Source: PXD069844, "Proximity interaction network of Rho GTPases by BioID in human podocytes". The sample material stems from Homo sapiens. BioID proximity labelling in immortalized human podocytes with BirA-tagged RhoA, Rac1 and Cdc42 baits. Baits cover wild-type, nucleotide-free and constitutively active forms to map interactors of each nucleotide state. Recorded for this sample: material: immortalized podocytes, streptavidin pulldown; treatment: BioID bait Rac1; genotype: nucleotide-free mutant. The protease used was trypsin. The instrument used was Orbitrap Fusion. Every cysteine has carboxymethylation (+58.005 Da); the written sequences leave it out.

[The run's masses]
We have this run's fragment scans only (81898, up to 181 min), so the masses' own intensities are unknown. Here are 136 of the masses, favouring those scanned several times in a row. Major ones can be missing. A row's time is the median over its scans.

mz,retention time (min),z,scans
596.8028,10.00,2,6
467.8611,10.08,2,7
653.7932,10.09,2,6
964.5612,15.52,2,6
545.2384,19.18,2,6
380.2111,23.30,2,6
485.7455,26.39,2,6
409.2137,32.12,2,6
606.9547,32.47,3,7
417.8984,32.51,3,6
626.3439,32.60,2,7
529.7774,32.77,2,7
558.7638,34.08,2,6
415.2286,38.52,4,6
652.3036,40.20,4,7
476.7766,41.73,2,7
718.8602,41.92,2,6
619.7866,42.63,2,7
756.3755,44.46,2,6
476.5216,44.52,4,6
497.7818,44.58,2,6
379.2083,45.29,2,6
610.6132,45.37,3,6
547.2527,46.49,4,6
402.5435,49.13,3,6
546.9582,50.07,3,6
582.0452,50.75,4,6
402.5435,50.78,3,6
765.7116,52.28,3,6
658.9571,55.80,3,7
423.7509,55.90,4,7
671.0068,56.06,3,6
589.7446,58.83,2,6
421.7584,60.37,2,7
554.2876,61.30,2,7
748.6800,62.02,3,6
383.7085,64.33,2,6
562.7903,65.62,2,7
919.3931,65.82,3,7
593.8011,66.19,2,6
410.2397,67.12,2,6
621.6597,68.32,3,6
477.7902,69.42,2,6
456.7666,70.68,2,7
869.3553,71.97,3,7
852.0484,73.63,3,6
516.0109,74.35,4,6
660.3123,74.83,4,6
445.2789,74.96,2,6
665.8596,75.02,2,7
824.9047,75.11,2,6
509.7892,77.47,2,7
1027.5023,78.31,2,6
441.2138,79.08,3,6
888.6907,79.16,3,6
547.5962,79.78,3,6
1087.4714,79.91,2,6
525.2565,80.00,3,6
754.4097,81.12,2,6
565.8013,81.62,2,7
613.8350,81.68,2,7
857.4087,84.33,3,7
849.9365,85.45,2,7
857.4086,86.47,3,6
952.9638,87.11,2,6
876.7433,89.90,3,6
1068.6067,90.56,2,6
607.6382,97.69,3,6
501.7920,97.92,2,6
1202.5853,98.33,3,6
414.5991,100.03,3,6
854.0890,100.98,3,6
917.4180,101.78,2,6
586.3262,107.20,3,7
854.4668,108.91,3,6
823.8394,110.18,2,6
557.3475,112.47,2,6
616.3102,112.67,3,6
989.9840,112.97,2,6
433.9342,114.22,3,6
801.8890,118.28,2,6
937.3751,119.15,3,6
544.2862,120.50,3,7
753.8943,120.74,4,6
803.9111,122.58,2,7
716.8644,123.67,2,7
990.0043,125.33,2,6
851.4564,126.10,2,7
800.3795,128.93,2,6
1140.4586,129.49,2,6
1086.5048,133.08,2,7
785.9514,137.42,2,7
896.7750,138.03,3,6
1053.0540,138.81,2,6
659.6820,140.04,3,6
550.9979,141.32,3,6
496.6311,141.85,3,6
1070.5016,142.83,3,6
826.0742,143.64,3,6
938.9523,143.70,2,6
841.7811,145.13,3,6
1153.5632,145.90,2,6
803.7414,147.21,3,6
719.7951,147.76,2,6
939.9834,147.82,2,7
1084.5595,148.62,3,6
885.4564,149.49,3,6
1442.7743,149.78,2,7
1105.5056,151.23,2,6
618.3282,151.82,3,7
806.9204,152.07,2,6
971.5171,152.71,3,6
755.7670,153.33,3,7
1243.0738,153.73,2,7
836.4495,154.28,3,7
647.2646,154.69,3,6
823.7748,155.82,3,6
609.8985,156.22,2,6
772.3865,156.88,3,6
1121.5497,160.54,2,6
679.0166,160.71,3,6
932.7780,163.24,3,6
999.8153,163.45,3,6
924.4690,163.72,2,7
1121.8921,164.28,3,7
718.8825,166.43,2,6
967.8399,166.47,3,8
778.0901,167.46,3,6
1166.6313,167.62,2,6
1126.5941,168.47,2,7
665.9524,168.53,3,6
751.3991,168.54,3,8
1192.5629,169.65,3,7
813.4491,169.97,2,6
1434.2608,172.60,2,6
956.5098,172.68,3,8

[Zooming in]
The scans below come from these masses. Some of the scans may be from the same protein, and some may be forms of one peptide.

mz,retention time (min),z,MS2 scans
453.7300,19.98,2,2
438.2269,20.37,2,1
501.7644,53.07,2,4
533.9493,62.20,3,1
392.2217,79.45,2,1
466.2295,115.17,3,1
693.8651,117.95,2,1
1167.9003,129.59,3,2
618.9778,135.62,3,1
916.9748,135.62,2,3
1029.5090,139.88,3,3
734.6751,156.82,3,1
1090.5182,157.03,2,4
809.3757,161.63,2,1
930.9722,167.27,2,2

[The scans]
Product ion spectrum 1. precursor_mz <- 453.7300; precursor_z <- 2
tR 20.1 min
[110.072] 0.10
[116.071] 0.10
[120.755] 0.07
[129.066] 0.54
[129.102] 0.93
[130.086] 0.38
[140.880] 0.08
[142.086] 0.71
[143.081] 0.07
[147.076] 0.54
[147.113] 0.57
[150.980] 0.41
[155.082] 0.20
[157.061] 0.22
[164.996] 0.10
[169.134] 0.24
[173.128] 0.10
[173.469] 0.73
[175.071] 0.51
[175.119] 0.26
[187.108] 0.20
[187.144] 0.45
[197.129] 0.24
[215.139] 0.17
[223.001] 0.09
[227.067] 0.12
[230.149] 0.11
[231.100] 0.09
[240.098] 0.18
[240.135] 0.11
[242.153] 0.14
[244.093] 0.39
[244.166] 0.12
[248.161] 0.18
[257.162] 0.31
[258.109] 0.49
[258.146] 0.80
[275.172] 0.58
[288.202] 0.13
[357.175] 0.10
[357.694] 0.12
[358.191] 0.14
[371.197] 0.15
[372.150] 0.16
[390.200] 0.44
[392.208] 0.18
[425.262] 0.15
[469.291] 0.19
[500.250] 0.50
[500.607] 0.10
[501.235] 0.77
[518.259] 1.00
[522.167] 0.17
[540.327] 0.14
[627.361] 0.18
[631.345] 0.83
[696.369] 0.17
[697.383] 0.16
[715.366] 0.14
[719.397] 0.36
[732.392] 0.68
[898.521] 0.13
Top hit: SSTIQDQK (0.99)
Protein: Actin-binding protein WASF2 (WASF2, Q9Y6W5)
Peaks accounted for:
129.10,y1-18
130.09,y1-17
147.08,a2
147.11,y1
157.06,b2-18
175.07,b2
187.14,internal-TI-28
197.13,internal-TI-18
215.14,internal-TI
242.15,internal-IQ
244.09,internal-QD
257.16,y2-18
258.11,b3-18
258.15,y2-17
275.17,y2
357.69,y6-18^2
358.19,y6-17^2
371.20,b4-18
372.15,internal-QDQ
390.20,y3
500.25,y4-18
501.24,y4-17
518.26,y4
631.35,y5
715.37,y6-17
732.39,y6

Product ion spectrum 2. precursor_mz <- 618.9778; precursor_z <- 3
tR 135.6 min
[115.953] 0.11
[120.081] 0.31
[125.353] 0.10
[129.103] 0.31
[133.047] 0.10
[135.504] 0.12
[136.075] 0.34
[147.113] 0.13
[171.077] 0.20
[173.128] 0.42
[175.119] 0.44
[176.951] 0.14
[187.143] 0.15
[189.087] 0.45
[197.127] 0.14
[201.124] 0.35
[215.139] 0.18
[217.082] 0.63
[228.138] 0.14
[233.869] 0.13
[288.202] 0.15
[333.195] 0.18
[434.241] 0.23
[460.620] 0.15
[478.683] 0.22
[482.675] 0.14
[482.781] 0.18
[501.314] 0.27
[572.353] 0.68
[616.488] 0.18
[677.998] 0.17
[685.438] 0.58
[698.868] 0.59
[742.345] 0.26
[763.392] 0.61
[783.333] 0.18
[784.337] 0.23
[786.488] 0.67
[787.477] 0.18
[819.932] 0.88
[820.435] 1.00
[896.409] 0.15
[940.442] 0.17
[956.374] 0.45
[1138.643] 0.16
Top hit: SELECVTNITLANVIR plus a sodium ion in place of a proton (+21.982 Da), site not determined (0.90)
Protein: Actin-binding protein WASF2 (WASF2, Q9Y6W5)
Peaks accounted for:
173.13,internal-VT-28
175.12,y1
187.14,internal-IT-28
189.09,a2
197.13,internal-IT-18
201.12,internal-VT
215.14,internal-IT
217.08,b2
288.20,y2
501.31,y4
572.35,y5
685.44,y6
763.39,y13^2
786.49,y7
819.93,y14^2
820.44,y14^2 iso1
956.37,b8

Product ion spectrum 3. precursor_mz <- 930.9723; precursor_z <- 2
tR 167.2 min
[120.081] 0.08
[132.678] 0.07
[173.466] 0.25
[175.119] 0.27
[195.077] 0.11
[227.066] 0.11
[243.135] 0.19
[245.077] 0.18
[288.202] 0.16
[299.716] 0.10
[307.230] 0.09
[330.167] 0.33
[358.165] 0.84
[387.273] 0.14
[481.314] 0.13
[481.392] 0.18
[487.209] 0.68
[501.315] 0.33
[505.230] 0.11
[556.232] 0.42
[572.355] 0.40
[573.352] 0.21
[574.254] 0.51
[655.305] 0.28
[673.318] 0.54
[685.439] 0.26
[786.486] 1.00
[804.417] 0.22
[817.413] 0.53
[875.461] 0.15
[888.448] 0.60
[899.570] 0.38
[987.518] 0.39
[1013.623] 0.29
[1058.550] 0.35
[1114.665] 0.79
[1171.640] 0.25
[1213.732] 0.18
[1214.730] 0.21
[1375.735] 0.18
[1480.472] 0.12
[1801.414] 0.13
Relative to scan 2, the neutral mass is about 6.02 Da heavier. Recurring here: scan 2's y1, y2, y4, y5, y6 and y7.
Top hit: [Formyl]-SELECVTNITLANVIR (0.85); else S[Formyl]ELECVTNITLANVIR (0.05)
The doubt is over which residue is modified.
Protein: Actin-binding protein WASF2 (WASF2, Q9Y6W5)
Peaks accounted for (first sequence):
175.12,y1
227.07,b2-18
243.14,internal-EL
245.08,b2
288.20,y2
330.17,a3
358.17,b3
387.27,y3
487.21,b4
501.32,y4
572.36,y5
685.44,y6
786.49,y7
899.57,y8
1013.62,y9
1114.67,y10
1213.73,y11
1214.73,y11 iso1

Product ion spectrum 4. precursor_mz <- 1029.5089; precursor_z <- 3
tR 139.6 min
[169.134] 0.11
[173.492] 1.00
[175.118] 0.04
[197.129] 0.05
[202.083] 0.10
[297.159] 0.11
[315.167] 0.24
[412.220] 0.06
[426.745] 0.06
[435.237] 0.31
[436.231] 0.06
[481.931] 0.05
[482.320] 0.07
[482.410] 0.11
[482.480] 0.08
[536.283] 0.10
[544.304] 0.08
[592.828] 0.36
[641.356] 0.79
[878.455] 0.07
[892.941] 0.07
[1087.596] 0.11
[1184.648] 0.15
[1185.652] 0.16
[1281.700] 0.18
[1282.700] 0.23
Top hit: NSLPVPVLETYNTCDTPPPLNNLTPYR (0.90)
Protein: Actin-binding protein WASF2 (WASF2, Q9Y6W5)
Peaks accounted for:
169.13,internal-PV-28
175.12,y1
197.13,internal-PV
202.08,b2
297.16,b3-18
315.17,b3
412.22,b4
435.24,y3
536.28,y4
544.30,y9^2
592.83,y10^2
641.36,y11^2
1087.60,y9
1184.65,y10
1185.65,y10 iso1
1281.70,y11
1282.70,y11 iso1

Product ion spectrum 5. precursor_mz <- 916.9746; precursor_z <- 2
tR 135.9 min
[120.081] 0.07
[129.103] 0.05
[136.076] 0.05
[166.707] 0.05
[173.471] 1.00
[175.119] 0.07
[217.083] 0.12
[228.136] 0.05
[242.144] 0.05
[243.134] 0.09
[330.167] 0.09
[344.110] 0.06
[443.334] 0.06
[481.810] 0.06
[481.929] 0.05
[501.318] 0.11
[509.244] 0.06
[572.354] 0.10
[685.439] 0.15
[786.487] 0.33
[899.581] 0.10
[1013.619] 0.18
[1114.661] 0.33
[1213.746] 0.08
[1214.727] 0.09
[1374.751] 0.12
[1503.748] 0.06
Against scan 2, the neutral mass is about 21.98 Da lighter. Shared peaks include scan 2's b2, y1, y4, y5, y6 and y7.
Top hit: SELECVTNITLANVIR (0.99)
Protein: Actin-binding protein WASF2 (WASF2, Q9Y6W5)
Peaks accounted for:
175.12,y1
217.08,b2
228.14,internal-NI
243.13,internal-EL
330.17,b3
501.32,y4
572.35,y5
685.44,y6
786.49,y7
899.58,y8
1013.62,y9
1114.66,y10
1213.75,y11
1374.75,y12

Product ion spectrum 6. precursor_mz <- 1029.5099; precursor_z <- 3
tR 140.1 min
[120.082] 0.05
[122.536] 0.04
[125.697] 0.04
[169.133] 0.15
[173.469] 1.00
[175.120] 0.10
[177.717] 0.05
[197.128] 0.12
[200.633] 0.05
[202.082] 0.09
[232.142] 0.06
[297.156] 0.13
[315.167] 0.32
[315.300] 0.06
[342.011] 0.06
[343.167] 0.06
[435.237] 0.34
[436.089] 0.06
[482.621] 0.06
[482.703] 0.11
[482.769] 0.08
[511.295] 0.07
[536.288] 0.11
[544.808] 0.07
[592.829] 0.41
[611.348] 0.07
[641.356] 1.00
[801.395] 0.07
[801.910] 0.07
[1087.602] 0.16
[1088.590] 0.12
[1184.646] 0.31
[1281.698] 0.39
Same precursor as scan 4. Recurring here: that scan's y1, y3, y4, y9, y10, y10^2, y11 and y11^2.
Top hit: NSLPVPVLETYNTCDTPPPLNNLTPYR (0.90)
Protein: Actin-binding protein WASF2 (WASF2, Q9Y6W5)
Peaks accounted for:
169.13,internal-PV-28
175.12,y1
197.13,internal-PV
202.08,b2
297.16,b3-18
315.17,b3
435.24,y3
511.30,b5
536.29,y4
592.83,y10^2
641.36,y11^2
1087.60,y9
1184.65,y10
1281.70,y11

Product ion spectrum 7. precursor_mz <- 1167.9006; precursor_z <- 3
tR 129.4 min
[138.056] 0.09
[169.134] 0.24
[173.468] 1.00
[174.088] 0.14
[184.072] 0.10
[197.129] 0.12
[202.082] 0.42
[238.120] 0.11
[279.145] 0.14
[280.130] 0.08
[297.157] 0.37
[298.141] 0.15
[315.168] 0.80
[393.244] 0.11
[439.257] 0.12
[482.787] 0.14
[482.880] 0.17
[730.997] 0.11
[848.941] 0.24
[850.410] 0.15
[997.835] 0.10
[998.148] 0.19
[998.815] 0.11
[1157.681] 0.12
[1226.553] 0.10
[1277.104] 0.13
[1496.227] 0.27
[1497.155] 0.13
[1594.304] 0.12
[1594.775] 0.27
Against scan 6, this peptide measures about 415.17 Da heavier. The peaks in common include scan 6's b2 and b3. Shifted by that mass, divided by the ion's charge: that scan's y3 to 850.41 (y7 here), y11^2 to 848.94 (y15^2 here).
Top hit: NSLPVPVLETYNTCDTPPPLNNLTPYRDDGK (0.60)
Protein: Actin-binding protein WASF2 (WASF2, Q9Y6W5), if the peptide is right
Peaks accounted for:
169.13,internal-PV-28
174.09,a2
184.07,b2-18
197.13,internal-PV
202.08,b2
297.16,b3-18
298.14,b3-17
315.17,b3
439.26,internal-PVLE
848.94,y15^2
850.41,y7
1226.55,y21^2
1277.10,y22^2
1496.23,y26^2
1594.30,y28^2

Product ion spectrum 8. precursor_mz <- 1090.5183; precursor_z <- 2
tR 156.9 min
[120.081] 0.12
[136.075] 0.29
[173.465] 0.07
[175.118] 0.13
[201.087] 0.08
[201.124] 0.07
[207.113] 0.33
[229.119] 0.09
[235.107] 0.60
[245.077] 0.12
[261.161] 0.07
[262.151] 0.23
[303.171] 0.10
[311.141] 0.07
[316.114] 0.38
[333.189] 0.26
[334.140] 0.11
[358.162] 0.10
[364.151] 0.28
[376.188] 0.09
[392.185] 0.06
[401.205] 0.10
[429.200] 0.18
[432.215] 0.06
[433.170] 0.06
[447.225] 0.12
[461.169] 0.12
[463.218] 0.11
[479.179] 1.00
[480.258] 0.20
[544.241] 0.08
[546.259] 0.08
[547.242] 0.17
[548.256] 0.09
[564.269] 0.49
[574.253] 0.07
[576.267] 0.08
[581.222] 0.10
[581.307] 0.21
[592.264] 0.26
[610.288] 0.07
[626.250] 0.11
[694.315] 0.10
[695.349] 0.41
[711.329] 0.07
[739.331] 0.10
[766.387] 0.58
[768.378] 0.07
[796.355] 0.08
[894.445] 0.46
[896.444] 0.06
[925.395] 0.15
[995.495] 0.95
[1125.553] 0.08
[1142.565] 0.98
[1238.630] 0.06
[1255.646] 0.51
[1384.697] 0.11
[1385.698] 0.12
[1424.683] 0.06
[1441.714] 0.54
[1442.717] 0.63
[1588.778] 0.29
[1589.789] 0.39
Top hit: YAEDIFGELFTQANTFASR (0.99)
Protein: Actin-binding protein WASF2 (WASF2, Q9Y6W5)
Peaks accounted for:
120.08,immonium F
136.08,immonium Y
175.12,y1
201.09,internal-AE
201.12,internal-DI-28
207.11,a2
229.12,internal-DI
235.11,b2
245.08,internal-ED
261.16,internal-IF
262.15,y2
316.11,internal-AED
333.19,y3
334.14,internal-FGE
358.16,internal-EDI
364.15,b3
376.19,internal-DIF
429.20,internal-AEDI
447.23,internal-IFGE
461.17,b4-18
479.18,b4
480.26,y4
564.27,a5
574.25,b5-18
581.31,y5
592.26,b5
695.35,y6
739.33,b6
766.39,y7
796.36,b7
894.45,y8
925.40,b8
995.50,y9
1142.57,y10
1238.63,y11-17
1255.65,y11
1384.70,y12
1385.70,y12 iso1
1424.68,y13-17
1441.71,y13
1442.72,y13 iso1
1588.78,y14
1589.79,y14 iso1

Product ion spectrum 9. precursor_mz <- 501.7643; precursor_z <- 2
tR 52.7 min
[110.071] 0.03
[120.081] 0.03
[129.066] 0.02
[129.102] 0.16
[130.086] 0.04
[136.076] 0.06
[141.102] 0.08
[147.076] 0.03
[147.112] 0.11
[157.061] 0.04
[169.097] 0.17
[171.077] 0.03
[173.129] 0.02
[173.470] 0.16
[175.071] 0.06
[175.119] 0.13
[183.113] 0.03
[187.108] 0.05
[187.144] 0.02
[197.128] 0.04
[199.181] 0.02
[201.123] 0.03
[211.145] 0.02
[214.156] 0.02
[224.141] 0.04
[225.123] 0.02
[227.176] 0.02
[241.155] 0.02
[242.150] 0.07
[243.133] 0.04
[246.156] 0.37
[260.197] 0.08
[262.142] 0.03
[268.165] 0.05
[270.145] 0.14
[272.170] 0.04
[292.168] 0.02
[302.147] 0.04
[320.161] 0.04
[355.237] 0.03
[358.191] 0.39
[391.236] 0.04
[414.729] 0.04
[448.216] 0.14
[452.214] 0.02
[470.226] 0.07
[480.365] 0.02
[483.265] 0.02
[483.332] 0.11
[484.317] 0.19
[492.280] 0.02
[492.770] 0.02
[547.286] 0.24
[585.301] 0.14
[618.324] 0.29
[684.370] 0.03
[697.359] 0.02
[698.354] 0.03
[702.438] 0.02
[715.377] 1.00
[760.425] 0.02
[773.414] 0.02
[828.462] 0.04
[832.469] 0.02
Top hit: SSLPAVSDAR (0.99)
Protein: Actin-binding protein WASF2 (WASF2, Q9Y6W5)
Peaks accounted for:
141.10,internal-PA-28
147.08,a2
157.06,b2-18
169.10,internal-PA
173.13,internal-SL-28
175.07,b2
175.12,y1
183.11,internal-SL-18
187.11,internal-VS
201.12,internal-SL
211.15,internal-LP
246.16,y2
268.17,internal-PAV
270.15,b3-18
358.19,y7^2
414.73,y8^2
448.22,y4
470.23,internal-PAVSD
547.29,y5
618.32,y6
697.36,y7-18
698.35,y7-17
715.38,y7
828.46,y8

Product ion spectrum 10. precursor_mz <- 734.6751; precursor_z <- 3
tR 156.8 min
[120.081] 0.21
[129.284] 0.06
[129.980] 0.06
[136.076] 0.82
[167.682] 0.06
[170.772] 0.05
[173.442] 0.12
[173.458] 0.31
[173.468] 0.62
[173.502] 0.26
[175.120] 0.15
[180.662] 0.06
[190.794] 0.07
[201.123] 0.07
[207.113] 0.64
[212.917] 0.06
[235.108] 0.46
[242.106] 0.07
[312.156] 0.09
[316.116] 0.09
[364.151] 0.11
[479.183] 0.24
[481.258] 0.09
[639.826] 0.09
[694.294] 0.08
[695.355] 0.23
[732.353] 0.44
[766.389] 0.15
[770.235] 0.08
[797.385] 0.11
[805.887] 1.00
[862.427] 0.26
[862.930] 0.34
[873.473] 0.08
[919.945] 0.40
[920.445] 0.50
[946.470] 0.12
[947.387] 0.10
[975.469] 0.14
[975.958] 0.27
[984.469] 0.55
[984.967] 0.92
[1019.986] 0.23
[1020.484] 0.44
Against scan 8, this peptide measures about 21.98 Da heavier. Shared peaks include that scan's b2, b3, b4, y1, y6 and y7. Shifted by that mass: scan 8's b8 to 947.39.
Top hit: YAEDIFGELFTQANTFASR with a sodium ion in place of a proton (+21.982 Da); the site is not settled (0.90)
Protein: Actin-binding protein WASF2 (WASF2, Q9Y6W5)
Peaks accounted for:
120.08,immonium F
136.08,immonium Y
175.12,y1
207.11,a2
235.11,b2
316.12,internal-AED
364.15,b3
479.18,b4
695.36,y6
732.35,y13^2
766.39,y7
797.39,y14-17^2
805.89,y14^2
862.43,y15^2
862.93,y15^2 iso1
919.95,y16^2
920.45,y16^2 iso1
947.39,b8
975.47,y17-18^2
975.96,y17-17^2
984.47,y17^2
984.97,y17^2 iso1
1019.99,y18^2
1020.48,y18^2 iso1

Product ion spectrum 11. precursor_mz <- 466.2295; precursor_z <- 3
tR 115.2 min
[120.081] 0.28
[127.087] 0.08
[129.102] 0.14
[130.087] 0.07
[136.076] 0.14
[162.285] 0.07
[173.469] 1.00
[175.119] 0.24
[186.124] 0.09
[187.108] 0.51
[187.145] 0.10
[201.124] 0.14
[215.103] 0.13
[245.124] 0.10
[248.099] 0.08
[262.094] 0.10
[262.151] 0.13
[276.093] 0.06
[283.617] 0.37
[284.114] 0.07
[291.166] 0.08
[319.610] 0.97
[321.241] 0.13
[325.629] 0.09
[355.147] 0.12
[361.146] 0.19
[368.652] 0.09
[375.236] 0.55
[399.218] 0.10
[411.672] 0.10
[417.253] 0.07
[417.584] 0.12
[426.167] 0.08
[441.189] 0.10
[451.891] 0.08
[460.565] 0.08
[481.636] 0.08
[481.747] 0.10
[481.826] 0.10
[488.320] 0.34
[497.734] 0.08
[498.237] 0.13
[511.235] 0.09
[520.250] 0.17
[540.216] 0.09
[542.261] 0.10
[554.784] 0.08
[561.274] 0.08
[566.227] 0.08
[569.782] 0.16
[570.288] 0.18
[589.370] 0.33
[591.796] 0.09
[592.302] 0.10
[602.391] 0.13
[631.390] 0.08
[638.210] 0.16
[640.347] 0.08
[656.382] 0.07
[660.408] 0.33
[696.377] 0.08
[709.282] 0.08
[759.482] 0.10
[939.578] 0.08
Top hit: DVVGNDVATILSR, carrying a calcium ion in place of two protons (+37.947 Da) at an undetermined site (0.90)
Protein: Actin-binding protein WASF2 (WASF2, Q9Y6W5)
Peaks accounted for:
175.12,y1
187.11,a2
215.10,b2
245.12,y2-17
262.15,y2
375.24,y3
488.32,y4
542.26,y10^2
589.37,y5
591.80,y11^2
592.30,y11^2 iso1
638.21,b6
660.41,y6
759.48,y7

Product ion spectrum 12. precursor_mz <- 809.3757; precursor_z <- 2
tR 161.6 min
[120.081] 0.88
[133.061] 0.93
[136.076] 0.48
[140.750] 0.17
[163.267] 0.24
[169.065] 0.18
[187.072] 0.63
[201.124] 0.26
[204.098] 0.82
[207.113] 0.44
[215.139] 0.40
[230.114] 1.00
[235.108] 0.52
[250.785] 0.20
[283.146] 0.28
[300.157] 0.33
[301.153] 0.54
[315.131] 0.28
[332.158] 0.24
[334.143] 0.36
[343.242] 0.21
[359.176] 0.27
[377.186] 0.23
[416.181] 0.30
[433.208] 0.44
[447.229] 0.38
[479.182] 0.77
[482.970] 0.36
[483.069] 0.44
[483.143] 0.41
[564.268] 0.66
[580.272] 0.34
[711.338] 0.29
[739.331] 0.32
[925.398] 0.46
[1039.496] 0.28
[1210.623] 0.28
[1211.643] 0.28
Relative to scan 8, this peptide measures about 562.29 Da lighter. The peaks in common include that scan's b2, b4, b6 and b8. Moved by the same mass: that scan's y6 to 133.06 (y1 here), y7 to 204.10 (y2 here), y8 to 332.16 (y3 here), y9 to 433.21 (y4 here), y10 to 580.27 (y5 here).
Top hit: YAEDIFGELFTQAN (0.99)
Protein: Actin-binding protein WASF2 (WASF2, Q9Y6W5)
Peaks accounted for:
120.08,immonium F
133.06,y1
136.08,immonium Y
187.07,y2-17
204.10,y2
207.11,a2
230.11,internal-TQ
235.11,b2
300.16,internal-GEL
301.15,internal-TQA
315.13,y3-17
332.16,y3
334.14,internal-FGE
377.19,internal-FTQ
416.18,y4-17
433.21,y4
479.18,b4
580.27,y5
711.34,a6
739.33,b6
925.40,b8

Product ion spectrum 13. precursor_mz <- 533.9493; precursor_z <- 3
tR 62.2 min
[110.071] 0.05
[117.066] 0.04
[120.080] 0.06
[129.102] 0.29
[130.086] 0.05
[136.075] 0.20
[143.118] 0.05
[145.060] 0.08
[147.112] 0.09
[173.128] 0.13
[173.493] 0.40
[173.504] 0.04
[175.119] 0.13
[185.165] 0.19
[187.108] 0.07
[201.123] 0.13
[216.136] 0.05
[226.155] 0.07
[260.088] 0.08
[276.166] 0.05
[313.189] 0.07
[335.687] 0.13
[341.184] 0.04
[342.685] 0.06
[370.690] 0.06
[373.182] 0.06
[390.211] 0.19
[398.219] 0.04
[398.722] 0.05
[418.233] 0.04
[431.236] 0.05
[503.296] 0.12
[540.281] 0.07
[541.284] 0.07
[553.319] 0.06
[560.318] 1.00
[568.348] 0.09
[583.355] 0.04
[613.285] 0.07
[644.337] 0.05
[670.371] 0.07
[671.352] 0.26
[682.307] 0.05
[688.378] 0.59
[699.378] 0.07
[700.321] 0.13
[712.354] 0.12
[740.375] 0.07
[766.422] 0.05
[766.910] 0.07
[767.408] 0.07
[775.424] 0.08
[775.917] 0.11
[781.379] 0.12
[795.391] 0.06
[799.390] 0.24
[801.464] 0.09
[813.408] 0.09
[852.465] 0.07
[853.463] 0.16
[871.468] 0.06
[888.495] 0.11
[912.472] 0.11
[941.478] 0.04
Top hit: PKEEEVSLQGINTR (0.99)
Protein: Actin-binding protein WASF2 (WASF2, Q9Y6W5)
Peaks accounted for:
173.13,internal-SL-28
175.12,y1
187.11,internal-VS
201.12,internal-SL
226.16,b2
276.17,y2
335.69,y6-18^2
373.18,y3-17
390.21,y3
503.30,y4
560.32,y5
613.29,b5
670.37,y6-18
671.35,y6-17
688.38,y6
712.35,b6
781.38,b7-18
799.39,b7
801.46,y7
871.47,y8-17
888.50,y8
912.47,b8

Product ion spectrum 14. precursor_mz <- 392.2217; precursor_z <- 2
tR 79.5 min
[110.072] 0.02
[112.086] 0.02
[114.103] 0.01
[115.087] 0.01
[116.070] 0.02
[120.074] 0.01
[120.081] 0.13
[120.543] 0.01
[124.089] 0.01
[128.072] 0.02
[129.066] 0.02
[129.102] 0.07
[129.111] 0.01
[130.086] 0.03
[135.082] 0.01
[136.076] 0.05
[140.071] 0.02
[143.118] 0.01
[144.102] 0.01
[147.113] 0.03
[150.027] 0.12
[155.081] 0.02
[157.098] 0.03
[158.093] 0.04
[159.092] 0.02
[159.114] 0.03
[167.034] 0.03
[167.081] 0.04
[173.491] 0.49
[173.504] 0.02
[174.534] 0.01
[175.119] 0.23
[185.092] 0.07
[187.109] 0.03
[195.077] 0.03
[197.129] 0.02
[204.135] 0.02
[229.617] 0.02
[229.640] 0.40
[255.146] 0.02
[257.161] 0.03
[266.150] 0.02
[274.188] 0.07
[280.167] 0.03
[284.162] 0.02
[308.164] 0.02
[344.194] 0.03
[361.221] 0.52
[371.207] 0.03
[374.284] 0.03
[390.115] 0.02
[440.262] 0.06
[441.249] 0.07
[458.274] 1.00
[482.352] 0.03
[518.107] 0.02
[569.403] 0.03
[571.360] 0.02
Top hit: [Gln->pyro-Glu]-QTLPSVR (0.99)
Protein: Actin-binding protein WASF2 (WASF2, Q9Y6W5)
Peaks accounted for:
112.09,immonium R-17
158.09,y1-17
159.11,internal-SV-28
175.12,y1
185.09,a2
187.11,internal-SV
195.08,b2-18
229.64,y4^2
257.16,y2-17
266.15,internal-PSV-18
274.19,y2
284.16,internal-PSV
308.16,b3-18
344.19,y3-17
361.22,y3
440.26,y4-18
441.25,y4-17
458.27,y4
571.36,y5

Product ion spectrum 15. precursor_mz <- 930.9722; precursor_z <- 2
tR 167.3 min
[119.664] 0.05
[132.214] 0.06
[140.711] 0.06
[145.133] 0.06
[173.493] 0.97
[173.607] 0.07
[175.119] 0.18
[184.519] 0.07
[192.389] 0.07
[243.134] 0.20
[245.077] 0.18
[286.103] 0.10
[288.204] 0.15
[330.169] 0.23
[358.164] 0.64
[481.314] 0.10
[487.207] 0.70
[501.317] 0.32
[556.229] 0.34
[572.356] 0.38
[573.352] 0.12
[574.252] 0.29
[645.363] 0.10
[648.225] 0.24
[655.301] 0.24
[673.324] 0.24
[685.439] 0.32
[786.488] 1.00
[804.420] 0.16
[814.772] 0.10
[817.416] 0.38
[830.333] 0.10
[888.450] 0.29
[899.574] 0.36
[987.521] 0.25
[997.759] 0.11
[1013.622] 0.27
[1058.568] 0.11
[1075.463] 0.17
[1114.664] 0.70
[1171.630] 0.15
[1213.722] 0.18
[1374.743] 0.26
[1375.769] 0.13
Same precursor as scan 3 and at about the same time. The peaks in common include that scan's y4, y5, y6, y7, y8, y9, y10 and y11.
Top hit: [Formyl]-SELECVTNITLANVIR (0.80); else S[Formyl]ELECVTNITLANVIR (0.10)
The doubt is over which residue is modified.
Protein: Actin-binding protein WASF2 (WASF2, Q9Y6W5)
Peaks accounted for (first sequence):
175.12,y1
243.13,internal-EL
245.08,b2
288.20,y2
330.17,a3
358.16,b3
487.21,b4
501.32,y4
572.36,y5
648.23,b5
685.44,y6
786.49,y7
830.33,b7-18
899.57,y8
1013.62,y9
1075.46,b9
1114.66,y10
1213.72,y11
1374.74,y12

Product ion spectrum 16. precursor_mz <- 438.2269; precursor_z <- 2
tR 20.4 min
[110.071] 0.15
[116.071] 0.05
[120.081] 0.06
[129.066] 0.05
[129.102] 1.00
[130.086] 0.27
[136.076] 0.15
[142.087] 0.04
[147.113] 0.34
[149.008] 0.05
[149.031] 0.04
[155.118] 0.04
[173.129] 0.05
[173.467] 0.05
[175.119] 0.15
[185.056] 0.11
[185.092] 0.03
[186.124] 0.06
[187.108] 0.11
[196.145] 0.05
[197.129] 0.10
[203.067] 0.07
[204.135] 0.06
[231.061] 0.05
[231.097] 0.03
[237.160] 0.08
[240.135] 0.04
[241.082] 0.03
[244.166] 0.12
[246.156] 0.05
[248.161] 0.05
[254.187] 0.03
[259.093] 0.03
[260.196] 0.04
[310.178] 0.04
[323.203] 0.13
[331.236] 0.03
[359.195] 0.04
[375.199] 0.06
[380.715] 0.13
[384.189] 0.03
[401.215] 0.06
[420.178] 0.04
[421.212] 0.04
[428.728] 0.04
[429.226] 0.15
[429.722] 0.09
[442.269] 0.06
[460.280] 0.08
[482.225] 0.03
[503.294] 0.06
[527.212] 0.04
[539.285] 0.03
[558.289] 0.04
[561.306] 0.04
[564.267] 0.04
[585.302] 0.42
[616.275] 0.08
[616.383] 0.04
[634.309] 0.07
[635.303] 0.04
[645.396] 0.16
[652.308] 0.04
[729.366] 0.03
Top hit: DDGKEALK (0.99)
Protein: Actin-binding protein WASF2 (WASF2, Q9Y6W5)
Peaks accounted for:
129.10,y1-18
130.09,y1-17
147.11,y1
203.07,a2
231.06,b2
260.20,y2
323.20,y6^2
331.24,y3
380.72,y7^2
429.23,prec-18^2
442.27,y4-18
460.28,y4
527.21,b5-18
645.40,y6

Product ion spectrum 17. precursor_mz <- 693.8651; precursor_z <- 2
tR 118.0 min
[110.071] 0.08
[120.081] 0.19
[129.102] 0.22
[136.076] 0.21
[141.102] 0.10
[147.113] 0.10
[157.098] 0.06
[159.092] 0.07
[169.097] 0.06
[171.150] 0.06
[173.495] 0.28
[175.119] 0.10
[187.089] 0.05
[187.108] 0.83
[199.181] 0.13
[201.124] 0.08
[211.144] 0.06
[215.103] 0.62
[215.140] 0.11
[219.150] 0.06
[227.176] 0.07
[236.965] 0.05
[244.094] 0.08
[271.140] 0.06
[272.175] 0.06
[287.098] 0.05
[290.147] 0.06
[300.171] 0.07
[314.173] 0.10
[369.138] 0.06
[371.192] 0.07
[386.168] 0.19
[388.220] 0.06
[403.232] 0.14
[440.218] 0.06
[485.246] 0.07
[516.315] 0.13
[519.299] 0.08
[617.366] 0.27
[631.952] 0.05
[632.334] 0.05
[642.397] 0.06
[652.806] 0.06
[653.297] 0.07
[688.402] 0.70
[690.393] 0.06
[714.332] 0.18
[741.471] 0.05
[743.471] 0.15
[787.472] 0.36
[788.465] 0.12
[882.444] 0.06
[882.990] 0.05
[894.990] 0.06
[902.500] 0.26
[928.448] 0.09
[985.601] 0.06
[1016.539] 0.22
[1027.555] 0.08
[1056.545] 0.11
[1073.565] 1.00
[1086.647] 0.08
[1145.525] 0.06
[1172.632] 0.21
Top hit: DVVGNDVATILS[Formyl]R (0.90)
Protein: Actin-binding protein WASF2 (WASF2, Q9Y6W5)
Peaks accounted for:
129.10,internal-VG-28
157.10,internal-VG
175.12,y1
187.11,a2
199.18,internal-IL-28
215.10,b2
215.14,internal-TI
227.18,internal-IL
271.14,internal-VGN
287.10,internal-GND
290.15,y2
314.17,b3
371.19,b4
386.17,internal-VGND
403.23,y3
516.32,y4
617.37,y5
688.40,y6
787.47,y7
902.50,y8
1016.54,y9
1056.55,y10-17
1073.57,y10
1172.63,y11

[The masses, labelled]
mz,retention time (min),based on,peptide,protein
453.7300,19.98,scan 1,SSTIQDQK,WASF2
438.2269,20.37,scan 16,DDGKEALK,WASF2
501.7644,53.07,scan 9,SSLPAVSDAR,WASF2
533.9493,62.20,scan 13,PKEEEVSLQGINTR,WASF2
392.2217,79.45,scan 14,[Gln->pyro-Glu]-QTLPSVR,WASF2
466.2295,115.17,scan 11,"DVVGNDVATILSR plus a calcium ion in place of two protons (+37.947 Da), site not determined",WASF2
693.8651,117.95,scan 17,DVVGNDVATILS[Formyl]R,WASF2
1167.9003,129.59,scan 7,NSLPVPVLETYNTCDTPPPLNNLTPYRDDGK (uncertain),"WASF2, if the peptide is right"
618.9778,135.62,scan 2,"SELECVTNITLANVIR plus a sodium ion in place of a proton (+21.982 Da), site not determined",WASF2
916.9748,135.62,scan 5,SELECVTNITLANVIR,WASF2
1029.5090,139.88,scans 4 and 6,NSLPVPVLETYNTCDTPPPLNNLTPYR,WASF2
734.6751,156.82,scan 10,"YAEDIFGELFTQANTFASR plus a sodium ion in place of a proton (+21.982 Da), site not determined",WASF2
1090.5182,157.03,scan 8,YAEDIFGELFTQANTFASR,WASF2
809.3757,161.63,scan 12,YAEDIFGELFTQAN,WASF2
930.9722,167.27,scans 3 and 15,[Formyl]-SELECVTNITLANVIR (site uncertain),WASF2

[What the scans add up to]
- Scans 1, 2, 3, 4, 5, 6, 8, 9, 10, 11, 12, 13, 14, 15, 16 and 17: 10 peptides of Actin-binding protein WASF2 (WASF2, Q9Y6W5). These scans cover residues 16-38, 46-64, 84-97, 102-109, 114-148, 428-437 and 463-475 of its 498 residues. Scan 7 may belong here too.